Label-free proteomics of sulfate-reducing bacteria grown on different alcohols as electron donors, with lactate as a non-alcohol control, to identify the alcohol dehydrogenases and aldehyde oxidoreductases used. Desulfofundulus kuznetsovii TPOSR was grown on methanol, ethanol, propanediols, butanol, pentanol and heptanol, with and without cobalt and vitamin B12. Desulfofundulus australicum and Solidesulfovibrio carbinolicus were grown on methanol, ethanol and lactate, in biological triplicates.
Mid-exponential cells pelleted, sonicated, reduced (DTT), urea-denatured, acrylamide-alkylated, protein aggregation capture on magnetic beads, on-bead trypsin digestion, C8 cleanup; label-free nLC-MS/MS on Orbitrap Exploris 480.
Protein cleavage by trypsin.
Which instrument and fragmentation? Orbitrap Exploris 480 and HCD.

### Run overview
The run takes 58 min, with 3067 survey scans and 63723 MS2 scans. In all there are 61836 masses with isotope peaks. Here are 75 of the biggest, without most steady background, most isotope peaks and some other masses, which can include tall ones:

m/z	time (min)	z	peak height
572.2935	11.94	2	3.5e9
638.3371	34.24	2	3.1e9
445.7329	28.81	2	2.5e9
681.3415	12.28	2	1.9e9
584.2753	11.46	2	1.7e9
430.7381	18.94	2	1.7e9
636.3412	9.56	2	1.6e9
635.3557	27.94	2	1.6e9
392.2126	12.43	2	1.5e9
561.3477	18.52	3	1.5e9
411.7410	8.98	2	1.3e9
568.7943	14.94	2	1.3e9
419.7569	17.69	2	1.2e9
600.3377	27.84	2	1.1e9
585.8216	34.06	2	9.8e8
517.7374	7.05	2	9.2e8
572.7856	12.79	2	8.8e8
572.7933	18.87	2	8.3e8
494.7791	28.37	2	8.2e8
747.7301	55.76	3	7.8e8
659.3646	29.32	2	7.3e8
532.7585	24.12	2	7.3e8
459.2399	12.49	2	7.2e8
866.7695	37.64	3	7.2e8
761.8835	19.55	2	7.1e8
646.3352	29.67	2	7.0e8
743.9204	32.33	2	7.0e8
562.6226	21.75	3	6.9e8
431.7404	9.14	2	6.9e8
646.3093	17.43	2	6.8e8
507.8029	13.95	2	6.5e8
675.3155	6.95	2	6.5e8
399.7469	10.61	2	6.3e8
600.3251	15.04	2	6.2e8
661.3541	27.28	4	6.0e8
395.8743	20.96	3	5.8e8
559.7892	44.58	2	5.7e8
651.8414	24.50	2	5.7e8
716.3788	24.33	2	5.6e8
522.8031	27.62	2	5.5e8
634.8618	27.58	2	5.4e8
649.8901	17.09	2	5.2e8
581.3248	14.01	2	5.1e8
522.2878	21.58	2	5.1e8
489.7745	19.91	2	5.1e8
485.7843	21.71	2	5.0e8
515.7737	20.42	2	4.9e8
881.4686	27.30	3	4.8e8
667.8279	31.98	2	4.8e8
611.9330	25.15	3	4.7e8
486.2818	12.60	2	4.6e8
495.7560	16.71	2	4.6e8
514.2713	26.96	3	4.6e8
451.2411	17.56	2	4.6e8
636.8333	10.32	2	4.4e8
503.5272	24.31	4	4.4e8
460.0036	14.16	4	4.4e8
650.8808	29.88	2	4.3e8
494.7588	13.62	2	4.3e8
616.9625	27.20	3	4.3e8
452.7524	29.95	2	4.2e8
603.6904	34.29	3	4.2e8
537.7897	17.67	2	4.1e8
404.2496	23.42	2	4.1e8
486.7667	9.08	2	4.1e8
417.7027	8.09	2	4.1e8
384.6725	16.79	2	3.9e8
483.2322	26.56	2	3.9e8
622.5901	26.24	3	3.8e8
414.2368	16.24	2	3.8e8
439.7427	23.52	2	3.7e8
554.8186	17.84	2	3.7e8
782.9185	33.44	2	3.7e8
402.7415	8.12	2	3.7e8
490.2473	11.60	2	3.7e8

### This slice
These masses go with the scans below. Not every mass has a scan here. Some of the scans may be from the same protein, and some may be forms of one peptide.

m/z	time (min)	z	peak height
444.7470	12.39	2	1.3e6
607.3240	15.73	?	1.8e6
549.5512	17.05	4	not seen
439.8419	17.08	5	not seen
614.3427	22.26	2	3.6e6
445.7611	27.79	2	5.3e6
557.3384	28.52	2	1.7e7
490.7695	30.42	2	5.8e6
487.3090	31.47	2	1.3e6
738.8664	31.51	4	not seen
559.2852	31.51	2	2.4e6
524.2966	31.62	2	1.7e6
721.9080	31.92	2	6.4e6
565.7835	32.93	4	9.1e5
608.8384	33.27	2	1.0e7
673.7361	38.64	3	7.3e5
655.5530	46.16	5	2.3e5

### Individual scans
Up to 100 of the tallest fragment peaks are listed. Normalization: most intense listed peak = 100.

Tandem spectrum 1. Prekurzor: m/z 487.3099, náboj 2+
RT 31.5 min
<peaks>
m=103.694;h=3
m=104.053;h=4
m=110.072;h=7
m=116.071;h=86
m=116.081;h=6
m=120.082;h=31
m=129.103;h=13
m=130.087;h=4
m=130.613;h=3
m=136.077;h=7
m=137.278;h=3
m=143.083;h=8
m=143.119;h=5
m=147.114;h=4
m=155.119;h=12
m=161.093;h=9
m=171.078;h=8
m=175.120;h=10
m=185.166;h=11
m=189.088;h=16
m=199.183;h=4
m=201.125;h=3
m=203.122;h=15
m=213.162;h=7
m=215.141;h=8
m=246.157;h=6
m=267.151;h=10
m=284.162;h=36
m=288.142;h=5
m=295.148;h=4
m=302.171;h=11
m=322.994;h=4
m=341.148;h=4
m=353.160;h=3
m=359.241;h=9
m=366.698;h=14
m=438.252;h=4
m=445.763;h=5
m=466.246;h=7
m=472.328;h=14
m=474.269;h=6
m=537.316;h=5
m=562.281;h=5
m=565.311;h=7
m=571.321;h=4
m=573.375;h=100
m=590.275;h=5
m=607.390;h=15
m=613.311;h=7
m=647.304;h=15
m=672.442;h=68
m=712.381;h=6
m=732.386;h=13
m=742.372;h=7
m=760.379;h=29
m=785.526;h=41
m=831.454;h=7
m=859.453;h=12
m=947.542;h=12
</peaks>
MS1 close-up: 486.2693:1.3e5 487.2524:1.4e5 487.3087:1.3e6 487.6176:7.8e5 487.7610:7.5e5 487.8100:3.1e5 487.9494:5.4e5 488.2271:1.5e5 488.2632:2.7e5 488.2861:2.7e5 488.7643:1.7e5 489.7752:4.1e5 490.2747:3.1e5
Labelled peaks: y1+ = 175.120, y2+ = 246.157, y3+ = 359.241, y4+ = 472.328, y5+ = 573.375, y6+ = 672.442, y7+ = 785.526, b2+ = 189.088, b3+ = 302.171, b2-H2O+ = 171.078, b3-H2O+ = 284.162, a2+ = 161.093, internal LV-CO = 185.166, internal VT = 201.125, internal LV = 213.162, internal TL = 215.141
Best candidate: STLVTLLAR (prob. 99%)
From: CO dehydrogenase maturation factor (SAMN02745218_00170, A0A1M4SMX7, Desulfofundulus australicus)

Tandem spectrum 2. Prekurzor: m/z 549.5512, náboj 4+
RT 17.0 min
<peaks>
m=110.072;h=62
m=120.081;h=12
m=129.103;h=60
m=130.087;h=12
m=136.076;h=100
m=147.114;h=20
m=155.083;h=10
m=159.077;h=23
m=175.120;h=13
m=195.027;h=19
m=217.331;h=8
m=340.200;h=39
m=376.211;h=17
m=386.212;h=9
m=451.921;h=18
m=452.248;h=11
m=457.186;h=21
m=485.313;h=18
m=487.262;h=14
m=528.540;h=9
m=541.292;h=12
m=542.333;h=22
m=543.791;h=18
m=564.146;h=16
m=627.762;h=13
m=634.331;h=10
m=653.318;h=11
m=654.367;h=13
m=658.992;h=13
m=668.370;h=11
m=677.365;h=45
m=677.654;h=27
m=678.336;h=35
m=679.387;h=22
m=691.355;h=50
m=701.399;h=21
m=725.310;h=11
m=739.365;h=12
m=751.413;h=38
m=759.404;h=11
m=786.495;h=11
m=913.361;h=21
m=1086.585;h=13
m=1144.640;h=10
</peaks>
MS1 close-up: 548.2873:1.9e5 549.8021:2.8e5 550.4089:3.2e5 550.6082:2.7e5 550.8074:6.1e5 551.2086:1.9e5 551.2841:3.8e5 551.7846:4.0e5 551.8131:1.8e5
Labelled peaks: y1+ = 147.114, y6+ = 654.367, y7+ = 751.413, y7++ = 376.211, y10+ = 1086.585, y10++ = 543.791, y13++ = 677.365, y13+++ = 451.921, b6+ = 542.333, b7+ = 679.387, b7++ = 340.200, y1-H2O+ = 129.103, y1-NH3+ = 130.087, y13-H2O++ = 668.370, internal PG = 155.083, internal SA = 159.077, imm H = 110.072, imm Y = 136.076
Best candidate: KGVSAVHYPGLPTHPGHELAK (prob. 90%)
From: Cystathionine beta-lyase (C3Y92_16230, A0A4P6HPS0, Solidesulfovibrio carbinolicus)

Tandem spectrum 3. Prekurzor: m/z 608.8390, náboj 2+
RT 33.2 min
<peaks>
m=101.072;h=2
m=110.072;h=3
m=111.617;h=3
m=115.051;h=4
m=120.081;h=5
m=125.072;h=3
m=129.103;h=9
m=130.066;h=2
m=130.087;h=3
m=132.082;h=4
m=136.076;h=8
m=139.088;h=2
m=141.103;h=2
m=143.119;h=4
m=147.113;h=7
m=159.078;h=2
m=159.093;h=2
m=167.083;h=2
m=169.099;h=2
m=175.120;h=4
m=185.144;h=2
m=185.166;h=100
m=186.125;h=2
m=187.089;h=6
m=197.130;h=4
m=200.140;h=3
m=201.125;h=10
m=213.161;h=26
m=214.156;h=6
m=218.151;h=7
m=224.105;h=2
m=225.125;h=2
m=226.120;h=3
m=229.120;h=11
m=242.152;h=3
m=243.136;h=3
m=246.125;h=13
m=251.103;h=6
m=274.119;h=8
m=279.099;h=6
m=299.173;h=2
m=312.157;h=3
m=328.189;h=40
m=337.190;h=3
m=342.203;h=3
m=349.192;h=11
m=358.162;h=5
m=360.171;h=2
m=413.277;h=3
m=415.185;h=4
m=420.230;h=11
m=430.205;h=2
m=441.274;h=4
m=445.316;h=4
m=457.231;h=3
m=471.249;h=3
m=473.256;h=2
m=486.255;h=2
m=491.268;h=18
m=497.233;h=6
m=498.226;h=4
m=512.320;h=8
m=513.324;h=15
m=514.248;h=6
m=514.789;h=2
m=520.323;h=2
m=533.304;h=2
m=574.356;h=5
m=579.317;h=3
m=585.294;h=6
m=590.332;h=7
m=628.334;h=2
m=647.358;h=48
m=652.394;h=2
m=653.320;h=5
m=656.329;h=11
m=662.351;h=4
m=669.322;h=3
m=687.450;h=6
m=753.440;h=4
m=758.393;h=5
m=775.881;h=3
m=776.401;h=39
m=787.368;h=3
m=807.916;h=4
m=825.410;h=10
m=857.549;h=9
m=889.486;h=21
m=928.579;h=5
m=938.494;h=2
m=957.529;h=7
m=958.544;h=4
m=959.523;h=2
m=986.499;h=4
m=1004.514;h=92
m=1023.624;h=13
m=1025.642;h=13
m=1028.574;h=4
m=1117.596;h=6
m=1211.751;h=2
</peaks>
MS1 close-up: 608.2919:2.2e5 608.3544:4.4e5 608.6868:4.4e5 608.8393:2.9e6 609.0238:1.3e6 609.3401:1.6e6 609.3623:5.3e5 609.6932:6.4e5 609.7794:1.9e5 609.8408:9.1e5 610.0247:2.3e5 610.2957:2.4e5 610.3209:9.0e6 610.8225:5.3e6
Labelled peaks: y1+ = 147.113, y2+ = 218.151, y3+ = 349.192, y4+ = 420.230, y5+ = 491.268, y6+ = 590.332, y7+ = 647.358, y8+ = 776.401, y9+ = 889.486, y10+ = 1004.514, y11+ = 1117.596, b2+ = 213.161, b3+ = 328.189, b4+ = 441.274, y1-H2O+ = 129.103, y1-NH3+ = 130.087, y2-H2O+ = 200.140, y2-NH3+ = 201.125, y8-H2O+ = 758.393, y10-H2O+ = 986.499, a2+ = 185.166, a4+ = 413.277, internal LE-H2O = 225.125, internal ID = 229.120, internal VAA = 242.152, internal LE = 243.136, internal GVAA = 299.173, internal IDL = 342.203, internal DLE = 358.162, internal DLEG = 415.185, internal IDLE = 471.249
Best candidate: VIDLEGVAAMAK (prob. 99%)
From: Cystathionine beta-lyase (C3Y92_16230, A0A4P6HPS0, Solidesulfovibrio carbinolicus)

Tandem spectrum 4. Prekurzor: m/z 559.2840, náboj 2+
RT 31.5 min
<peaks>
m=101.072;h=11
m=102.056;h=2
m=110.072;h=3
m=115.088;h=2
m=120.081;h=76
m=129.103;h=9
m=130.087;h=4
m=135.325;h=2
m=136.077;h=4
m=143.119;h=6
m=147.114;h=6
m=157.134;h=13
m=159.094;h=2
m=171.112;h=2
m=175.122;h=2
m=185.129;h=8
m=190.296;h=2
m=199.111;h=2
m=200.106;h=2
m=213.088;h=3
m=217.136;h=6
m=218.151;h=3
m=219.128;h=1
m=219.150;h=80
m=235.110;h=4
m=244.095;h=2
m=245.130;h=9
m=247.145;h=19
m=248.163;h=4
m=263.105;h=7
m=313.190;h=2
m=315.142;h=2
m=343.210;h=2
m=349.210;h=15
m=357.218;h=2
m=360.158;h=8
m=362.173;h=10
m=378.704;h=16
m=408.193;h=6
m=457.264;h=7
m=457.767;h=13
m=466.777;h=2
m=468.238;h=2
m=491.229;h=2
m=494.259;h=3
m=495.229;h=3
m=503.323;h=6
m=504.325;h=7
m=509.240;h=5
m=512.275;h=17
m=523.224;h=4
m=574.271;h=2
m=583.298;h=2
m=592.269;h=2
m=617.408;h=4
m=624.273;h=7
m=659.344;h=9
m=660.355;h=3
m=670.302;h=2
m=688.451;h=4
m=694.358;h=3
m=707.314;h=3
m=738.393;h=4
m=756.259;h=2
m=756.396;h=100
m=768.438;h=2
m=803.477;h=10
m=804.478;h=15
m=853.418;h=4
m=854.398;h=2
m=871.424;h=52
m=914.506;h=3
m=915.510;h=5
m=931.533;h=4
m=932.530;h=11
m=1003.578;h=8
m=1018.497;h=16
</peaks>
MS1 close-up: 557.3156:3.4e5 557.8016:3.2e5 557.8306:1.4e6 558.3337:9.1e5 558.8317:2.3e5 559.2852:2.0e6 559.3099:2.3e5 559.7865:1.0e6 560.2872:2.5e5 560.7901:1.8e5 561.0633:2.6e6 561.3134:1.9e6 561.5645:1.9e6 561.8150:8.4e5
Labelled peaks: y1+ = 147.114, y2+ = 248.163, y3+ = 349.210, y4+ = 512.275, y5+ = 659.344, y6+ = 756.396, y6++ = 378.704, y7+ = 871.424, y8+ = 1018.497, b2+ = 247.145, b3+ = 362.173, y1-H2O+ = 129.103, y1-NH3+ = 130.087, y4-H2O+ = 494.259, y6-H2O+ = 738.393, y7-H2O+ = 853.418, y7-NH3+ = 854.398, a2+ = 219.150, internal DP = 213.088, internal PF-CO = 217.136, internal FD-CO = 235.110, internal PF = 245.130, internal FD = 263.105, internal FDP = 360.158, internal PFY = 408.193, internal PFYT = 509.240, internal DPFY = 523.224, imm F = 120.081, imm Y = 136.077
Best candidate: VFDPFYTTK (prob. 99%)
From: histidine kinase (C3Y92_15615, A0A4P6I3U2, Solidesulfovibrio carbinolicus)

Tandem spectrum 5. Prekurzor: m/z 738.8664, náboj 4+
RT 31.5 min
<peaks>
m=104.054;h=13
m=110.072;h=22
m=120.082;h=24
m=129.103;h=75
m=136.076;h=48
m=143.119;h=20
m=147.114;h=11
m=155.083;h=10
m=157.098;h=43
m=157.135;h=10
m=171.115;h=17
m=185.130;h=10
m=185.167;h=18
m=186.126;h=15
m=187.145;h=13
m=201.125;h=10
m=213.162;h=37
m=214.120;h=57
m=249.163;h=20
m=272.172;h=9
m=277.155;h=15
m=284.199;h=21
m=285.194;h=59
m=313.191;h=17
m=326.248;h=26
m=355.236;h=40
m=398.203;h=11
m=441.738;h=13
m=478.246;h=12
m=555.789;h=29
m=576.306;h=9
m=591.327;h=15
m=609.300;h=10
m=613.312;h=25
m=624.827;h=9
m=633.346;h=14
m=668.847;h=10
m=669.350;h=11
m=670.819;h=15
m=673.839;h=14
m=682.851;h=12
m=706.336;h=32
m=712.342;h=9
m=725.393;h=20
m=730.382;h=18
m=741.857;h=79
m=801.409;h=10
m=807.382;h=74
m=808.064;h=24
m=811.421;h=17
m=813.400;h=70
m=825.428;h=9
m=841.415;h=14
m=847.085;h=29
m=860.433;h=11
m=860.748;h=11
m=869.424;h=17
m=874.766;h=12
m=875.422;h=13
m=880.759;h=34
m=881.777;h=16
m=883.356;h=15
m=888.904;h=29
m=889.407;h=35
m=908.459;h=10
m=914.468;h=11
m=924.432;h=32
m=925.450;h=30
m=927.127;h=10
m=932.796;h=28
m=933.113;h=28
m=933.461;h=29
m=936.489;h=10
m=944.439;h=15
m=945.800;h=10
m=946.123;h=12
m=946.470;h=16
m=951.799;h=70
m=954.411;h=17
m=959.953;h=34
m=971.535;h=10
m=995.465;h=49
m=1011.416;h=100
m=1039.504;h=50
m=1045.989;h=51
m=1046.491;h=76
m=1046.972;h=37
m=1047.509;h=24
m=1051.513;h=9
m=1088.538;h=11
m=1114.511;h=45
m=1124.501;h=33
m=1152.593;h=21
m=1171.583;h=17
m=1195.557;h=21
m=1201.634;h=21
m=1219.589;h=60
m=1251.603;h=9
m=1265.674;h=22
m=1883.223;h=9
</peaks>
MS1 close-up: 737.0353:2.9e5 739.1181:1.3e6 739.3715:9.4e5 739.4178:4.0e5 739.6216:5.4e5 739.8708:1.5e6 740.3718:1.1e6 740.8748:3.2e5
Labelled peaks: y2+ = 272.172, y4+ = 591.327, y6+ = 825.428, y7++ = 441.738, y9++ = 555.789, y10++ = 613.312, y11++ = 670.819, y12++ = 706.336, y13++ = 741.857, y14++ = 807.382, y15++ = 888.904, y16++ = 924.432, y17++ = 959.953, y18++ = 995.465, y19++ = 1045.989, y20++ = 1114.511, y22++ = 1219.589, y22+++ = 813.400, y23+++ = 847.085, y24+++ = 880.759, y26+++ = 932.796, y27+++ = 951.799, b2+ = 157.098, b3+ = 214.120, b4+ = 313.191, a2+ = 129.103, a3+ = 186.126, a4+ = 285.194, internal VT = 201.125, imm M = 104.054, imm H = 110.072, imm Y = 136.076, y15++ 13C = 889.407, y19++ 13C = 1046.491
Best candidate: VGGVTTPIHTAAAYMAADDVEGAYRYPR (prob. 99%)
From: Cystathionine beta-lyase (C3Y92_16230, A0A4P6HPS0, Solidesulfovibrio carbinolicus)

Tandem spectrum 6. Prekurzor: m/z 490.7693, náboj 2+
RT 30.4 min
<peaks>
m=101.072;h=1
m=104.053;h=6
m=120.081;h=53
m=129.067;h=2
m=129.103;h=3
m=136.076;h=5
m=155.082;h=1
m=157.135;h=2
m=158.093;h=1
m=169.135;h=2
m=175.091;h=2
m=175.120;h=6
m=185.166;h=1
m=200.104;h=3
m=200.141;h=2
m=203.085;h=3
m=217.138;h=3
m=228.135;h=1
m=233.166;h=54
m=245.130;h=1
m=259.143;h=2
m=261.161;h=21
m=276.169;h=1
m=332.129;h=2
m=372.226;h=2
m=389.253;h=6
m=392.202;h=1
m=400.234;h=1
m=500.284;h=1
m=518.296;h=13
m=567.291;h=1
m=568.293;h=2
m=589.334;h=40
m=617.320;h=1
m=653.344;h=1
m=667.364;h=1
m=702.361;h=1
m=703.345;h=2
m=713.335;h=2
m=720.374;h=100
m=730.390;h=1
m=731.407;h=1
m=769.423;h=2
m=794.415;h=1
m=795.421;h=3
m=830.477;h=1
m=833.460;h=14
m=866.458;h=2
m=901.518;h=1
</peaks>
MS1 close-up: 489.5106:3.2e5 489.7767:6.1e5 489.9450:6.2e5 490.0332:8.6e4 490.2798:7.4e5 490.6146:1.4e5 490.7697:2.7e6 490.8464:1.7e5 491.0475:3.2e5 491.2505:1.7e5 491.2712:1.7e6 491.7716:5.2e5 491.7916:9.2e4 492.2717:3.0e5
Labelled peaks: y1+ = 175.120, y2+ = 276.169, y3+ = 389.253, y4+ = 518.296, y5+ = 589.334, y6+ = 720.374, y7+ = 833.460, b2+ = 261.161, b3+ = 392.202, y1-NH3+ = 158.093, y2-NH3+ = 259.143, y3-NH3+ = 372.226, y4-H2O+ = 500.284, y6-H2O+ = 702.361, y6-NH3+ = 703.345, a2+ = 233.166, internal MA-CO = 175.091, internal MA = 203.085, internal MAE = 332.129, imm M = 104.053, imm F = 120.081
Best candidate: FLMAELTR (prob. 99%)
From: Cystathionine beta-lyase (C3Y92_16230, A0A4P6HPS0, Solidesulfovibrio carbinolicus)

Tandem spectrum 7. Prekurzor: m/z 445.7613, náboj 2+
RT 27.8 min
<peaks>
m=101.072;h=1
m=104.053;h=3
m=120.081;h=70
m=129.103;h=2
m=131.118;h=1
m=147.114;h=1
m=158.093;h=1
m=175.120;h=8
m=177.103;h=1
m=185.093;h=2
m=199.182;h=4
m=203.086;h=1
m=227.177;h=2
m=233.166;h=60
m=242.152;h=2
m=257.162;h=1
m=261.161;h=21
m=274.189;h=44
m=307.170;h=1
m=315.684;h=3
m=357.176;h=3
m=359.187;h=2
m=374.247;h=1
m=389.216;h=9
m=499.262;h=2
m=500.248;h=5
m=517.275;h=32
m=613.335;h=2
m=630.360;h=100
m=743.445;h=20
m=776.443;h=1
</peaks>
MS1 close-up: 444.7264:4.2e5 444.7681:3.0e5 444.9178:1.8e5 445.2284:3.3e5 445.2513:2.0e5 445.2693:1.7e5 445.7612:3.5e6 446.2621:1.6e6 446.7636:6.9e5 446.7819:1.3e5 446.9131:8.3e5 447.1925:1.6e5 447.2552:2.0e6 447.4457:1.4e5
Labelled peaks: y1+ = 175.120, y2+ = 274.189, y3+ = 389.216, y4+ = 517.275, y5+ = 630.360, y5++ = 315.684, y6+ = 743.445, b2+ = 261.161, b3+ = 374.247, y1-NH3+ = 158.093, y2-NH3+ = 257.162, y4-H2O+ = 499.262, y4-NH3+ = 500.248, y5-NH3+ = 613.335, y5-NH3++ = 307.170, a2+ = 233.166, internal LL-CO = 199.182, internal LL = 227.177, internal LQ = 242.152, internal LQD = 357.176, imm Q = 101.072, imm F = 120.081
Best candidate: FLLQDVR (prob. 99%)
From: Methyltransferase domain-containing protein (C3Y92_19475, A0A4P6HPR7, Solidesulfovibrio carbinolicus)

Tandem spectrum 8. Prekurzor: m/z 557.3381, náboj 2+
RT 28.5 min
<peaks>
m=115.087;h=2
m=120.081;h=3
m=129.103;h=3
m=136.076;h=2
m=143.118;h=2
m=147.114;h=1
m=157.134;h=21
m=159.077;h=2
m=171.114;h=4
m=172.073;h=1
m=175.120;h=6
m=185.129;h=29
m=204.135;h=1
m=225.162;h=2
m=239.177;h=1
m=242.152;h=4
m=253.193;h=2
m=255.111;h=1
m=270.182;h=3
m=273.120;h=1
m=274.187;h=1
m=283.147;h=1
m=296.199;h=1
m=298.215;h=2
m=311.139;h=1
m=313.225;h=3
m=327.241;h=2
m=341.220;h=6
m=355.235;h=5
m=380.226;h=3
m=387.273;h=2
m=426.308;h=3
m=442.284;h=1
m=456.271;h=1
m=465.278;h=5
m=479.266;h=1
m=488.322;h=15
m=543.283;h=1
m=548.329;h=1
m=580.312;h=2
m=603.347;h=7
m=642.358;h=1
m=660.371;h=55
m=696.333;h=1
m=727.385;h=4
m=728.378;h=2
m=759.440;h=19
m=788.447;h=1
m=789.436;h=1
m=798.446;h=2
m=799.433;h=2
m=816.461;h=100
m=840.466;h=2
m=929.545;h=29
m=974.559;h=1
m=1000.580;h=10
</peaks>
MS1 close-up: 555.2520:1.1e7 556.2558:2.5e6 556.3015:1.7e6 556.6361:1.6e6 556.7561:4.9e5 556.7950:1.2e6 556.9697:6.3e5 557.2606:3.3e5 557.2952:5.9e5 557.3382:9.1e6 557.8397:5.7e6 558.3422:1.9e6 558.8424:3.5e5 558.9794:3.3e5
Labelled peaks: y1+ = 175.120, y2+ = 274.187, y3+ = 387.273, y4+ = 488.322, y5+ = 603.347, y6+ = 660.371, y7+ = 759.440, y7++ = 380.226, y8+ = 816.461, y9+ = 929.545, y9++ = 465.278, y10+ = 1000.580, b2+ = 185.129, b3+ = 298.215, b4+ = 355.235, y6-H2O+ = 642.358, y8-H2O+ = 798.446, y8-NH3+ = 799.433, y9-H2O++ = 456.271, a2+ = 157.134, a4+ = 327.241, precursor-H2O++ = 548.329, internal IG-CO = 143.118, internal IG = 171.114, internal AIG = 242.152, internal IGV = 270.182, internal AIGV = 341.220
Best candidate: LAIGVGDTLVR (prob. 99%)
From: Cystathionine beta-lyase (C3Y92_16230, A0A4P6HPS0, Solidesulfovibrio carbinolicus)
Looks chimeric with: NGTLFTFQGK, charge 2, m/z 556.79; its peaks: y1+ = 147.114, b2+ = 172.073, y2+ = 204.135, b3+ = 273.120, y4+ = 479.266, y5+ = 580.312, y6+ = 727.385, y7+ = 840.466

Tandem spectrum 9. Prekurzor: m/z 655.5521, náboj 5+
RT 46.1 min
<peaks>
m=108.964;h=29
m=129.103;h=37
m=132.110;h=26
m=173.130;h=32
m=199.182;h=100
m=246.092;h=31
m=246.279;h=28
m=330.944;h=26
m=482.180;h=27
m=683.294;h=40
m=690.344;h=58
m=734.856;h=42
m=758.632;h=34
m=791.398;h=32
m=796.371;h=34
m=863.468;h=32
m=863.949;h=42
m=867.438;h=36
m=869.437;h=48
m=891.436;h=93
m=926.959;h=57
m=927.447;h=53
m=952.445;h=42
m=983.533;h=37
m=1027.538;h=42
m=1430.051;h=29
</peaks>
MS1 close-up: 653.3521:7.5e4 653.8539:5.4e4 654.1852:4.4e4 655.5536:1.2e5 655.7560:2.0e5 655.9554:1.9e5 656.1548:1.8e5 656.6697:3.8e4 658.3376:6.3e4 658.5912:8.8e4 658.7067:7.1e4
Labelled peaks: nothing assigned
Best candidate: unassigned

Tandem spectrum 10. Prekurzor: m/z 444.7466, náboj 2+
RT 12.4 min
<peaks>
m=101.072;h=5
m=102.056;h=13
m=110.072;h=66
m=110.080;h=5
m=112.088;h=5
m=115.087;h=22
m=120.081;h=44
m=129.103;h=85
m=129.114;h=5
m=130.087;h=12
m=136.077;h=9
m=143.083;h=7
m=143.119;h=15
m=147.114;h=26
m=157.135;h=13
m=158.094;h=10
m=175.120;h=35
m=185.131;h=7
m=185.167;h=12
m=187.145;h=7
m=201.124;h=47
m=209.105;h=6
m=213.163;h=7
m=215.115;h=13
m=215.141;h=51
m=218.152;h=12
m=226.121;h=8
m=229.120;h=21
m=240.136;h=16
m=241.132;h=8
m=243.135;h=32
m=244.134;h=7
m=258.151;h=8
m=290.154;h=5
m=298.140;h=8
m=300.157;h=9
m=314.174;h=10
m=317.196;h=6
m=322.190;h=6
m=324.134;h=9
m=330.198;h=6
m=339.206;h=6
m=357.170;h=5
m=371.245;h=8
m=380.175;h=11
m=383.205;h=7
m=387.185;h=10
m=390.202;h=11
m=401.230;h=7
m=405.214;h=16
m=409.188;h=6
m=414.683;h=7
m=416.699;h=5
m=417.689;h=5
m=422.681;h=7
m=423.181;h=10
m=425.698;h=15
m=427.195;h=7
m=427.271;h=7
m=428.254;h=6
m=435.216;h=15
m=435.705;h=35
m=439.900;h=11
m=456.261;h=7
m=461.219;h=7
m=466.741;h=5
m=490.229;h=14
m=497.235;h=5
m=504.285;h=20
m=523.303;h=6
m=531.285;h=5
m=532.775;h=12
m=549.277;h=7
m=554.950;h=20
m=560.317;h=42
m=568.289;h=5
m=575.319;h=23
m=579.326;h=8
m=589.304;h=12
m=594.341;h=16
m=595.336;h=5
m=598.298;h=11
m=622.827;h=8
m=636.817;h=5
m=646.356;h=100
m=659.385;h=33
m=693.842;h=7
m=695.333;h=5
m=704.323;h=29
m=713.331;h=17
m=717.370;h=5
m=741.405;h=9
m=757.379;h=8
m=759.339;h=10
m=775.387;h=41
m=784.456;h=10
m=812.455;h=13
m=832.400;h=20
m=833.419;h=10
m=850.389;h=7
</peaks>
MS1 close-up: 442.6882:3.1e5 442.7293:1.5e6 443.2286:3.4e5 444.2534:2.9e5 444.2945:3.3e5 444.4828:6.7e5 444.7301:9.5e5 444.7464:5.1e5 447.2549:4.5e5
Labelled peaks: y1+ = 175.120, y3+ = 405.214, y4+ = 504.285, y5+ = 575.319, y6+ = 646.356, y7+ = 775.387, b2+ = 243.135, b3+ = 314.174, y1-NH3+ = 158.094, y4-NH3++ = 244.134, y7-H2O+ = 757.379, a2+ = 215.141, imm E = 102.056, imm R-NH3 = 112.088, imm R = 129.114
Best candidate: LEAAVTER (prob. 95%)
From: Cystathionine beta-lyase (C3Y92_16230, A0A4P6HPS0, Solidesulfovibrio carbinolicus)
Looks chimeric with: LTRPPAAFAHDAHNEK, charge 4, m/z 444.48; its peaks: y1+ = 147.114, b3+ = 371.245, y3+ = 390.202, y5+ = 598.298, y6+ = 713.331, y7+ = 850.389

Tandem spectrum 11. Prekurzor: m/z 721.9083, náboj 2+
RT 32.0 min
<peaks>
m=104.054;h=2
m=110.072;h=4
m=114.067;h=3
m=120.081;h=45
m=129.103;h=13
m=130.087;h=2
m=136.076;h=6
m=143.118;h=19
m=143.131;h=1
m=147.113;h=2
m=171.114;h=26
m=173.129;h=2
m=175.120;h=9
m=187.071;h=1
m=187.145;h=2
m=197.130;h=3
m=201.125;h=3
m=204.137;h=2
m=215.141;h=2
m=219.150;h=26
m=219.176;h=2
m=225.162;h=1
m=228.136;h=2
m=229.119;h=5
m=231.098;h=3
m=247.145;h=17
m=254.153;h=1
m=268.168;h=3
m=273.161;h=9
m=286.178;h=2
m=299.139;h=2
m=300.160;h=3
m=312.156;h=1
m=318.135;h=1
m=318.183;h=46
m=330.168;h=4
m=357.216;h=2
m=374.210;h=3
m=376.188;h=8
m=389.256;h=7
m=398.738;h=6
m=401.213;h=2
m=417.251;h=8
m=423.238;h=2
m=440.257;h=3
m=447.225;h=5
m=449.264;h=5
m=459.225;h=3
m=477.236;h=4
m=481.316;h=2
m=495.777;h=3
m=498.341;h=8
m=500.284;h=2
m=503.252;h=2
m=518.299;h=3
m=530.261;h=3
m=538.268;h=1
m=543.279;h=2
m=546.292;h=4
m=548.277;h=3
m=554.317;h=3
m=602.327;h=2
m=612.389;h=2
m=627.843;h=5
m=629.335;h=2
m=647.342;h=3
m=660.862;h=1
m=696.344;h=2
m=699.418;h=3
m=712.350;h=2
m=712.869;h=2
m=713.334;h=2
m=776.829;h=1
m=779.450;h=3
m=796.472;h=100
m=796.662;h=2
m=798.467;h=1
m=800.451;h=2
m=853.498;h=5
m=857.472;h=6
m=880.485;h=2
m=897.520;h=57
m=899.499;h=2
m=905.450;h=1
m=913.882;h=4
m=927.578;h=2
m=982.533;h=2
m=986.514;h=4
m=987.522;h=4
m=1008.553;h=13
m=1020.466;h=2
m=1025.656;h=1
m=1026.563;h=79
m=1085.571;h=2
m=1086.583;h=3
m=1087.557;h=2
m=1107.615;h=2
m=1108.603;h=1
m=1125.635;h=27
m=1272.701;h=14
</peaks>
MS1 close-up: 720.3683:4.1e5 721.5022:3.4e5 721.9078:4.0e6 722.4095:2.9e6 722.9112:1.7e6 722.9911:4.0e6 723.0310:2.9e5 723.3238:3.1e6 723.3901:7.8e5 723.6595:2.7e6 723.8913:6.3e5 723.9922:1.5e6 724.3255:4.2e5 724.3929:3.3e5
Labelled peaks: y1+ = 175.120, y4+ = 498.341, y5+ = 612.389, y6+ = 699.418, y7+ = 796.472, y7++ = 398.738, y8+ = 897.520, y8++ = 449.264, y9+ = 1026.563, y10+ = 1125.635, y11+ = 1272.701, b2+ = 171.114, b3+ = 318.183, b4+ = 417.251, b5+ = 546.292, b6+ = 647.342, y4-NH3+ = 481.316, y7-NH3+ = 779.450, y8-NH3+ = 880.485, y8-H2O++ = 440.257, y9-H2O+ = 1008.553, y10-H2O+ = 1107.615, y10-NH3+ = 1108.603, y10-H2O++ = 554.317, y11-H2O++ = 627.843, b6-H2O+ = 629.335, a2+ = 143.118, a4+ = 389.256, a5+ = 518.299, internal VE-CO = 201.125, internal VF-CO = 219.150, internal VE = 229.119, internal ET = 231.098, internal VF = 247.145, internal PSN = 299.139, internal VET-H2O = 312.156, internal VET = 330.168, internal FVE = 376.188, internal FVET = 477.236, imm F = 120.081
Best candidate: AVFVETPSNPLLR (prob. 99%)
From: Cystathionine beta-lyase (C3Y92_16230, A0A4P6HPS0, Solidesulfovibrio carbinolicus)

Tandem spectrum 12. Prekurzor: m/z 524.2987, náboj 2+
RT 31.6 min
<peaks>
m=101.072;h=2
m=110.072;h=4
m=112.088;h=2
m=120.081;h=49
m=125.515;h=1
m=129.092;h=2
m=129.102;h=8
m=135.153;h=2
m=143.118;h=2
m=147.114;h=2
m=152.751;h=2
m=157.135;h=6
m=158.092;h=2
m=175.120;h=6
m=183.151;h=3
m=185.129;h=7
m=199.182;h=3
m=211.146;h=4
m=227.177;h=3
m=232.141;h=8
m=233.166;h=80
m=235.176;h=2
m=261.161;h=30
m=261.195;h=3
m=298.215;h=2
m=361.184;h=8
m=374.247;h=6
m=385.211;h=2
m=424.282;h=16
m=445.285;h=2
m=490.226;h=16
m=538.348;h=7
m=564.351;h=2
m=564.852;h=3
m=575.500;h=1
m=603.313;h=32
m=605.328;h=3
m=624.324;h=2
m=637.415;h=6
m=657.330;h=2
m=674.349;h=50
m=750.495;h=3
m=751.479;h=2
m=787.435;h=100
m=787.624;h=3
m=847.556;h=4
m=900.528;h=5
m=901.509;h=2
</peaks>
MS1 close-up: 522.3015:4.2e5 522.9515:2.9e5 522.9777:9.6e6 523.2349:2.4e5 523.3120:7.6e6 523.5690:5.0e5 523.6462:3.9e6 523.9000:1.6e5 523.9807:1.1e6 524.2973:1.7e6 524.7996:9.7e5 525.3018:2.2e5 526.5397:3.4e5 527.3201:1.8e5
Labelled peaks: y1+ = 175.120, y2+ = 232.141, y3+ = 361.184, y4+ = 490.226, y5+ = 603.313, y6+ = 674.349, y7+ = 787.435, y8+ = 900.528, b2+ = 261.161, b3+ = 374.247, b4+ = 445.285, y1-NH3+ = 158.092, y6-NH3+ = 657.330, y7-H2O++ = 385.211, a2+ = 233.166, internal LA-CO = 157.135, internal LA = 185.129, internal IL-CO = 199.182, internal IL = 227.177, internal ILA = 298.215, imm R-NH3 = 112.088, imm F = 120.081
Best candidate: FILALEEGR (prob. 99%)
From: Methyltransferase domain-containing protein (C3Y92_19475, A0A4P6HPR7, Solidesulfovibrio carbinolicus)

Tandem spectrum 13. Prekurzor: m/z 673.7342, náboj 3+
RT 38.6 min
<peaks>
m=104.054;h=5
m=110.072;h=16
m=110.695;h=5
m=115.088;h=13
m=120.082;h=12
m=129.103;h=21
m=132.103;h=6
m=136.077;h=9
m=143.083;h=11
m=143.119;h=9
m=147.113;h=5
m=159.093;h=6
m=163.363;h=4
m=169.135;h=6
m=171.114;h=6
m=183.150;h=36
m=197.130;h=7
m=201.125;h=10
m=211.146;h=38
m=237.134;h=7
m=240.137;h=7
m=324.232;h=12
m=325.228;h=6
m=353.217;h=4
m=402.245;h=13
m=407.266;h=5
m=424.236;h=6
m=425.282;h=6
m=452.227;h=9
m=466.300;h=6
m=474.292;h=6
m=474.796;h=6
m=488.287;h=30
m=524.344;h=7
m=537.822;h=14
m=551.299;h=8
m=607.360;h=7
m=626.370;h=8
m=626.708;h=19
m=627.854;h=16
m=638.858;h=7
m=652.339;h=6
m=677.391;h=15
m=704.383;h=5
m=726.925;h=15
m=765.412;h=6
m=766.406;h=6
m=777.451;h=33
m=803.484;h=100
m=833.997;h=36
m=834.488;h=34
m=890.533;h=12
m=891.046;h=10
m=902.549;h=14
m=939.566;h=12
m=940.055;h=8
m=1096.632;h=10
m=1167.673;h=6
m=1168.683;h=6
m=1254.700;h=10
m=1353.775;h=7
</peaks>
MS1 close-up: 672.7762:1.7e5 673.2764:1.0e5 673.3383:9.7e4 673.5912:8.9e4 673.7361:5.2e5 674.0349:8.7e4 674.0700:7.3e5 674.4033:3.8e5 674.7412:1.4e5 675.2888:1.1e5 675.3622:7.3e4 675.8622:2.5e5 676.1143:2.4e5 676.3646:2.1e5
Labelled peaks: y5+ = 607.360, y7+ = 803.484, y7++ = 402.245, y8+ = 902.549, y10+ = 1096.632, y11+ = 1167.673, y12+ = 1254.700, y12++ = 627.854, y13+ = 1353.775, y13++ = 677.391, y14++ = 726.925, y15++ = 777.451, y16++ = 833.997, y17++ = 890.533, b2+ = 143.083, b3+ = 240.137, b4+ = 353.217, b5+ = 466.300, a2+ = 115.088, a4+ = 325.228, internal LG-CO = 143.119, internal VP-CO = 169.135, internal LG = 171.114, internal PL-CO = 183.150, internal VP = 197.130, internal TV = 201.125, internal PL = 211.146, internal HV = 237.134, internal PLL = 324.232, internal PLLT = 425.282, internal PLLTV = 524.344, imm H = 110.072, imm Y = 136.077, y11+ 13C = 1168.683
Best candidate: AAPLLTVVSAGHVPVYVLGR (prob. 99%)
From: Histidine kinase (C3Y92_03265, A0A4P6HGU1, Solidesulfovibrio carbinolicus)

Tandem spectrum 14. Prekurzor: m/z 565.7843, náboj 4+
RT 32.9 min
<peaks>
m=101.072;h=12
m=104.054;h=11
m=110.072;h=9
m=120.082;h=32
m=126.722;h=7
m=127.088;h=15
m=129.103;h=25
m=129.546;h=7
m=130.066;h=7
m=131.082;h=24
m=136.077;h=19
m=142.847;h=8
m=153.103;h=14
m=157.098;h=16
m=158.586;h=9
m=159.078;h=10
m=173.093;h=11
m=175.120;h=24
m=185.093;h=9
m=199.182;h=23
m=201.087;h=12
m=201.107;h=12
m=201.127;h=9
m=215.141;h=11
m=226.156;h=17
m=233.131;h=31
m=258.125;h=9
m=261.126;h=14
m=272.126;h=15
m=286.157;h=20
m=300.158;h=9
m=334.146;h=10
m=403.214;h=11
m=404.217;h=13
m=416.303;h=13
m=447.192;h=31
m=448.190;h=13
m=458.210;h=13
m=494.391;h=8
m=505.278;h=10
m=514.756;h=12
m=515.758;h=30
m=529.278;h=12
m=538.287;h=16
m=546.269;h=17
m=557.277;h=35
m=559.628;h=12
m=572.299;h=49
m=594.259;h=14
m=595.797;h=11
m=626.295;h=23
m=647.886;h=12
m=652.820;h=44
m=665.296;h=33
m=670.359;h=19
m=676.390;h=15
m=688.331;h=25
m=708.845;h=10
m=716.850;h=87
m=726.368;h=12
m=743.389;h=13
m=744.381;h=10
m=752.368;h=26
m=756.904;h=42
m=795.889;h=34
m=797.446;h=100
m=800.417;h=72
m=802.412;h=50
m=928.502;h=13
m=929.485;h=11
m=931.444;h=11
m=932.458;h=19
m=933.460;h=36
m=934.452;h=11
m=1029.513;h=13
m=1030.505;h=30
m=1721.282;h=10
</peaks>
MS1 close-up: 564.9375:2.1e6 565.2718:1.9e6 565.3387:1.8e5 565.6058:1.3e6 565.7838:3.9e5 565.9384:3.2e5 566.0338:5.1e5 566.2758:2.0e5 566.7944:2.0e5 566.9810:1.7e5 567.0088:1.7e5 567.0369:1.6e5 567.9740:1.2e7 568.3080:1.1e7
Labelled peaks: y1+ = 175.120, y4+ = 572.299, y6+ = 797.446, y8++ = 538.287, y9++ = 595.797, y10++ = 652.820, y11++ = 688.331, y12++ = 716.850, y13++ = 752.368, y14++ = 795.889, b2+ = 286.157, b5+ = 557.277, b6+ = 670.359, a5+ = 529.278, internal AEA = 272.126, internal ANDF = 448.190, internal WAEA = 458.210, imm M = 104.054, imm H = 110.072, imm F = 120.082, imm Y = 136.077
Best candidate: VWAEALSAGANDFMPKPYHR (prob. 99%)
From: Histidine kinase (C3Y92_03265, A0A4P6HGU1, Solidesulfovibrio carbinolicus)

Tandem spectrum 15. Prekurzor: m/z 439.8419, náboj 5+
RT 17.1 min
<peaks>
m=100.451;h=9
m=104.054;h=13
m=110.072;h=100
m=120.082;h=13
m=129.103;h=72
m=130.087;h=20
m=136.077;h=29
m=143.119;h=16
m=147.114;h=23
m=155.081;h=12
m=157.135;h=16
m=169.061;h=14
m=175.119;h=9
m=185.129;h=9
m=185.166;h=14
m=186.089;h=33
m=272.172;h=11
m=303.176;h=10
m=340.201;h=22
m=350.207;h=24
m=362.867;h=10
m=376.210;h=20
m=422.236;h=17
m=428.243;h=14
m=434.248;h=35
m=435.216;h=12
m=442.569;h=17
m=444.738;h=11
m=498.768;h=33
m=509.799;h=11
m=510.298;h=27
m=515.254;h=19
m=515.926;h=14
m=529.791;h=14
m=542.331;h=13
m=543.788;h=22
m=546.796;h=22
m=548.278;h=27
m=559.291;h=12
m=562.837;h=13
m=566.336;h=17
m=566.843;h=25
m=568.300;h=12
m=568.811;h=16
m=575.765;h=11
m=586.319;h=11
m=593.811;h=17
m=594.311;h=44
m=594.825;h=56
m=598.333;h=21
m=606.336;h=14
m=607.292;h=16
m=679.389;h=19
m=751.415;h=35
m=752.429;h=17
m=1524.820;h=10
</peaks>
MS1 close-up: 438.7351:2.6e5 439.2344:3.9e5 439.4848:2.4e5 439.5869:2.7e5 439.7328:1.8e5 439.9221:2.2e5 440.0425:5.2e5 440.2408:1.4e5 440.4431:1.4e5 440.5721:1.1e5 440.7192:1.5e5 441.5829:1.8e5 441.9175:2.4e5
The same neutral mass as scan 2, in a different charge state and at about the same time. The peaks in common include that scan's b6+, b7+, b7++, y1+, y7+, y7++ and y10++.
Labelled peaks: y1+ = 147.114, y7+ = 751.415, y7++ = 376.210, y8++ = 444.738, y10++ = 543.788, y10+++ = 362.867, b6+ = 542.331, b7+ = 679.389, b7++ = 340.201, b10++ = 498.768, y1-H2O+ = 129.103, y1-NH3+ = 130.087, b11-NH3++ = 546.796, b12-H2O++ = 594.825, b15-NH3+ = 1524.820, imm H = 110.072, imm Y = 136.077
Best candidate: KGVSAVHYPGLPTHPGHELAK (prob. 90%)
From: Cystathionine beta-lyase (C3Y92_16230, A0A4P6HPS0, Solidesulfovibrio carbinolicus)

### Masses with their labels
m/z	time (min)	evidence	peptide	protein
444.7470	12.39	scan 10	LEAAVTER	Cystathionine beta-lyase (A0A4P6HPS0)
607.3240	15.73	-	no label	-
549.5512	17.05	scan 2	KGVSAVHYPGLPTHPGHELAK	Cystathionine beta-lyase (A0A4P6HPS0)
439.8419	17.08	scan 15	KGVSAVHYPGLPTHPGHELAK	Cystathionine beta-lyase (A0A4P6HPS0)
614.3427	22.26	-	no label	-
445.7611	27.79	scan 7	FLLQDVR	Methyltransferase domain-containing protein (A0A4P6HPR7)
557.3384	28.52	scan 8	LAIGVGDTLVR	Cystathionine beta-lyase (A0A4P6HPS0)
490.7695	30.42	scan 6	FLMAELTR	Cystathionine beta-lyase (A0A4P6HPS0)
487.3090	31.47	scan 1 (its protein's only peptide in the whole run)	STLVTLLAR	CO dehydrogenase maturation factor (A0A1M4SMX7) (rests on one peptide)
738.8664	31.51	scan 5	VGGVTTPIHTAAAYMAADDVEGAYRYPR	Cystathionine beta-lyase (A0A4P6HPS0)
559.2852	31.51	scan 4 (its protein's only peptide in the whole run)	VFDPFYTTK	histidine kinase (A0A4P6I3U2) (rests on one peptide)
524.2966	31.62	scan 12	FILALEEGR	Methyltransferase domain-containing protein (A0A4P6HPR7)
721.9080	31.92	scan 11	AVFVETPSNPLLR	Cystathionine beta-lyase (A0A4P6HPS0)
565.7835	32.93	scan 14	VWAEALSAGANDFMPKPYHR	Histidine kinase (A0A4P6HGU1)
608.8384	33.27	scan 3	VIDLEGVAAMAK	Cystathionine beta-lyase (A0A4P6HPS0)
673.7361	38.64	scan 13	AAPLLTVVSAGHVPVYVLGR	Histidine kinase (A0A4P6HGU1)
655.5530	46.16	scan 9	no label	-

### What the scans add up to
- Scans 2, 3, 5, 6, 8, 10, 11 and 15: 7 peptides of Cystathionine beta-lyase (C3Y92_16230, A0A4P6HPS0, Solidesulfovibrio carbinolicus). These scans cover residues 23-50, 110-117, 133-140, 143-167, 272-292 and 353-363 of its 388 residues.
- Scans 7 and 12: 2 peptides of Methyltransferase domain-containing protein (C3Y92_19475, A0A4P6HPR7, Solidesulfovibrio carbinolicus). These scans cover residues 93-99 and 159-167 of its 225 residues.
- Scans 13 and 14: 2 peptides of Histidine kinase (C3Y92_03265, A0A4P6HGU1, Solidesulfovibrio carbinolicus). These scans cover residues 90-109 and 256-275 of its 380 residues.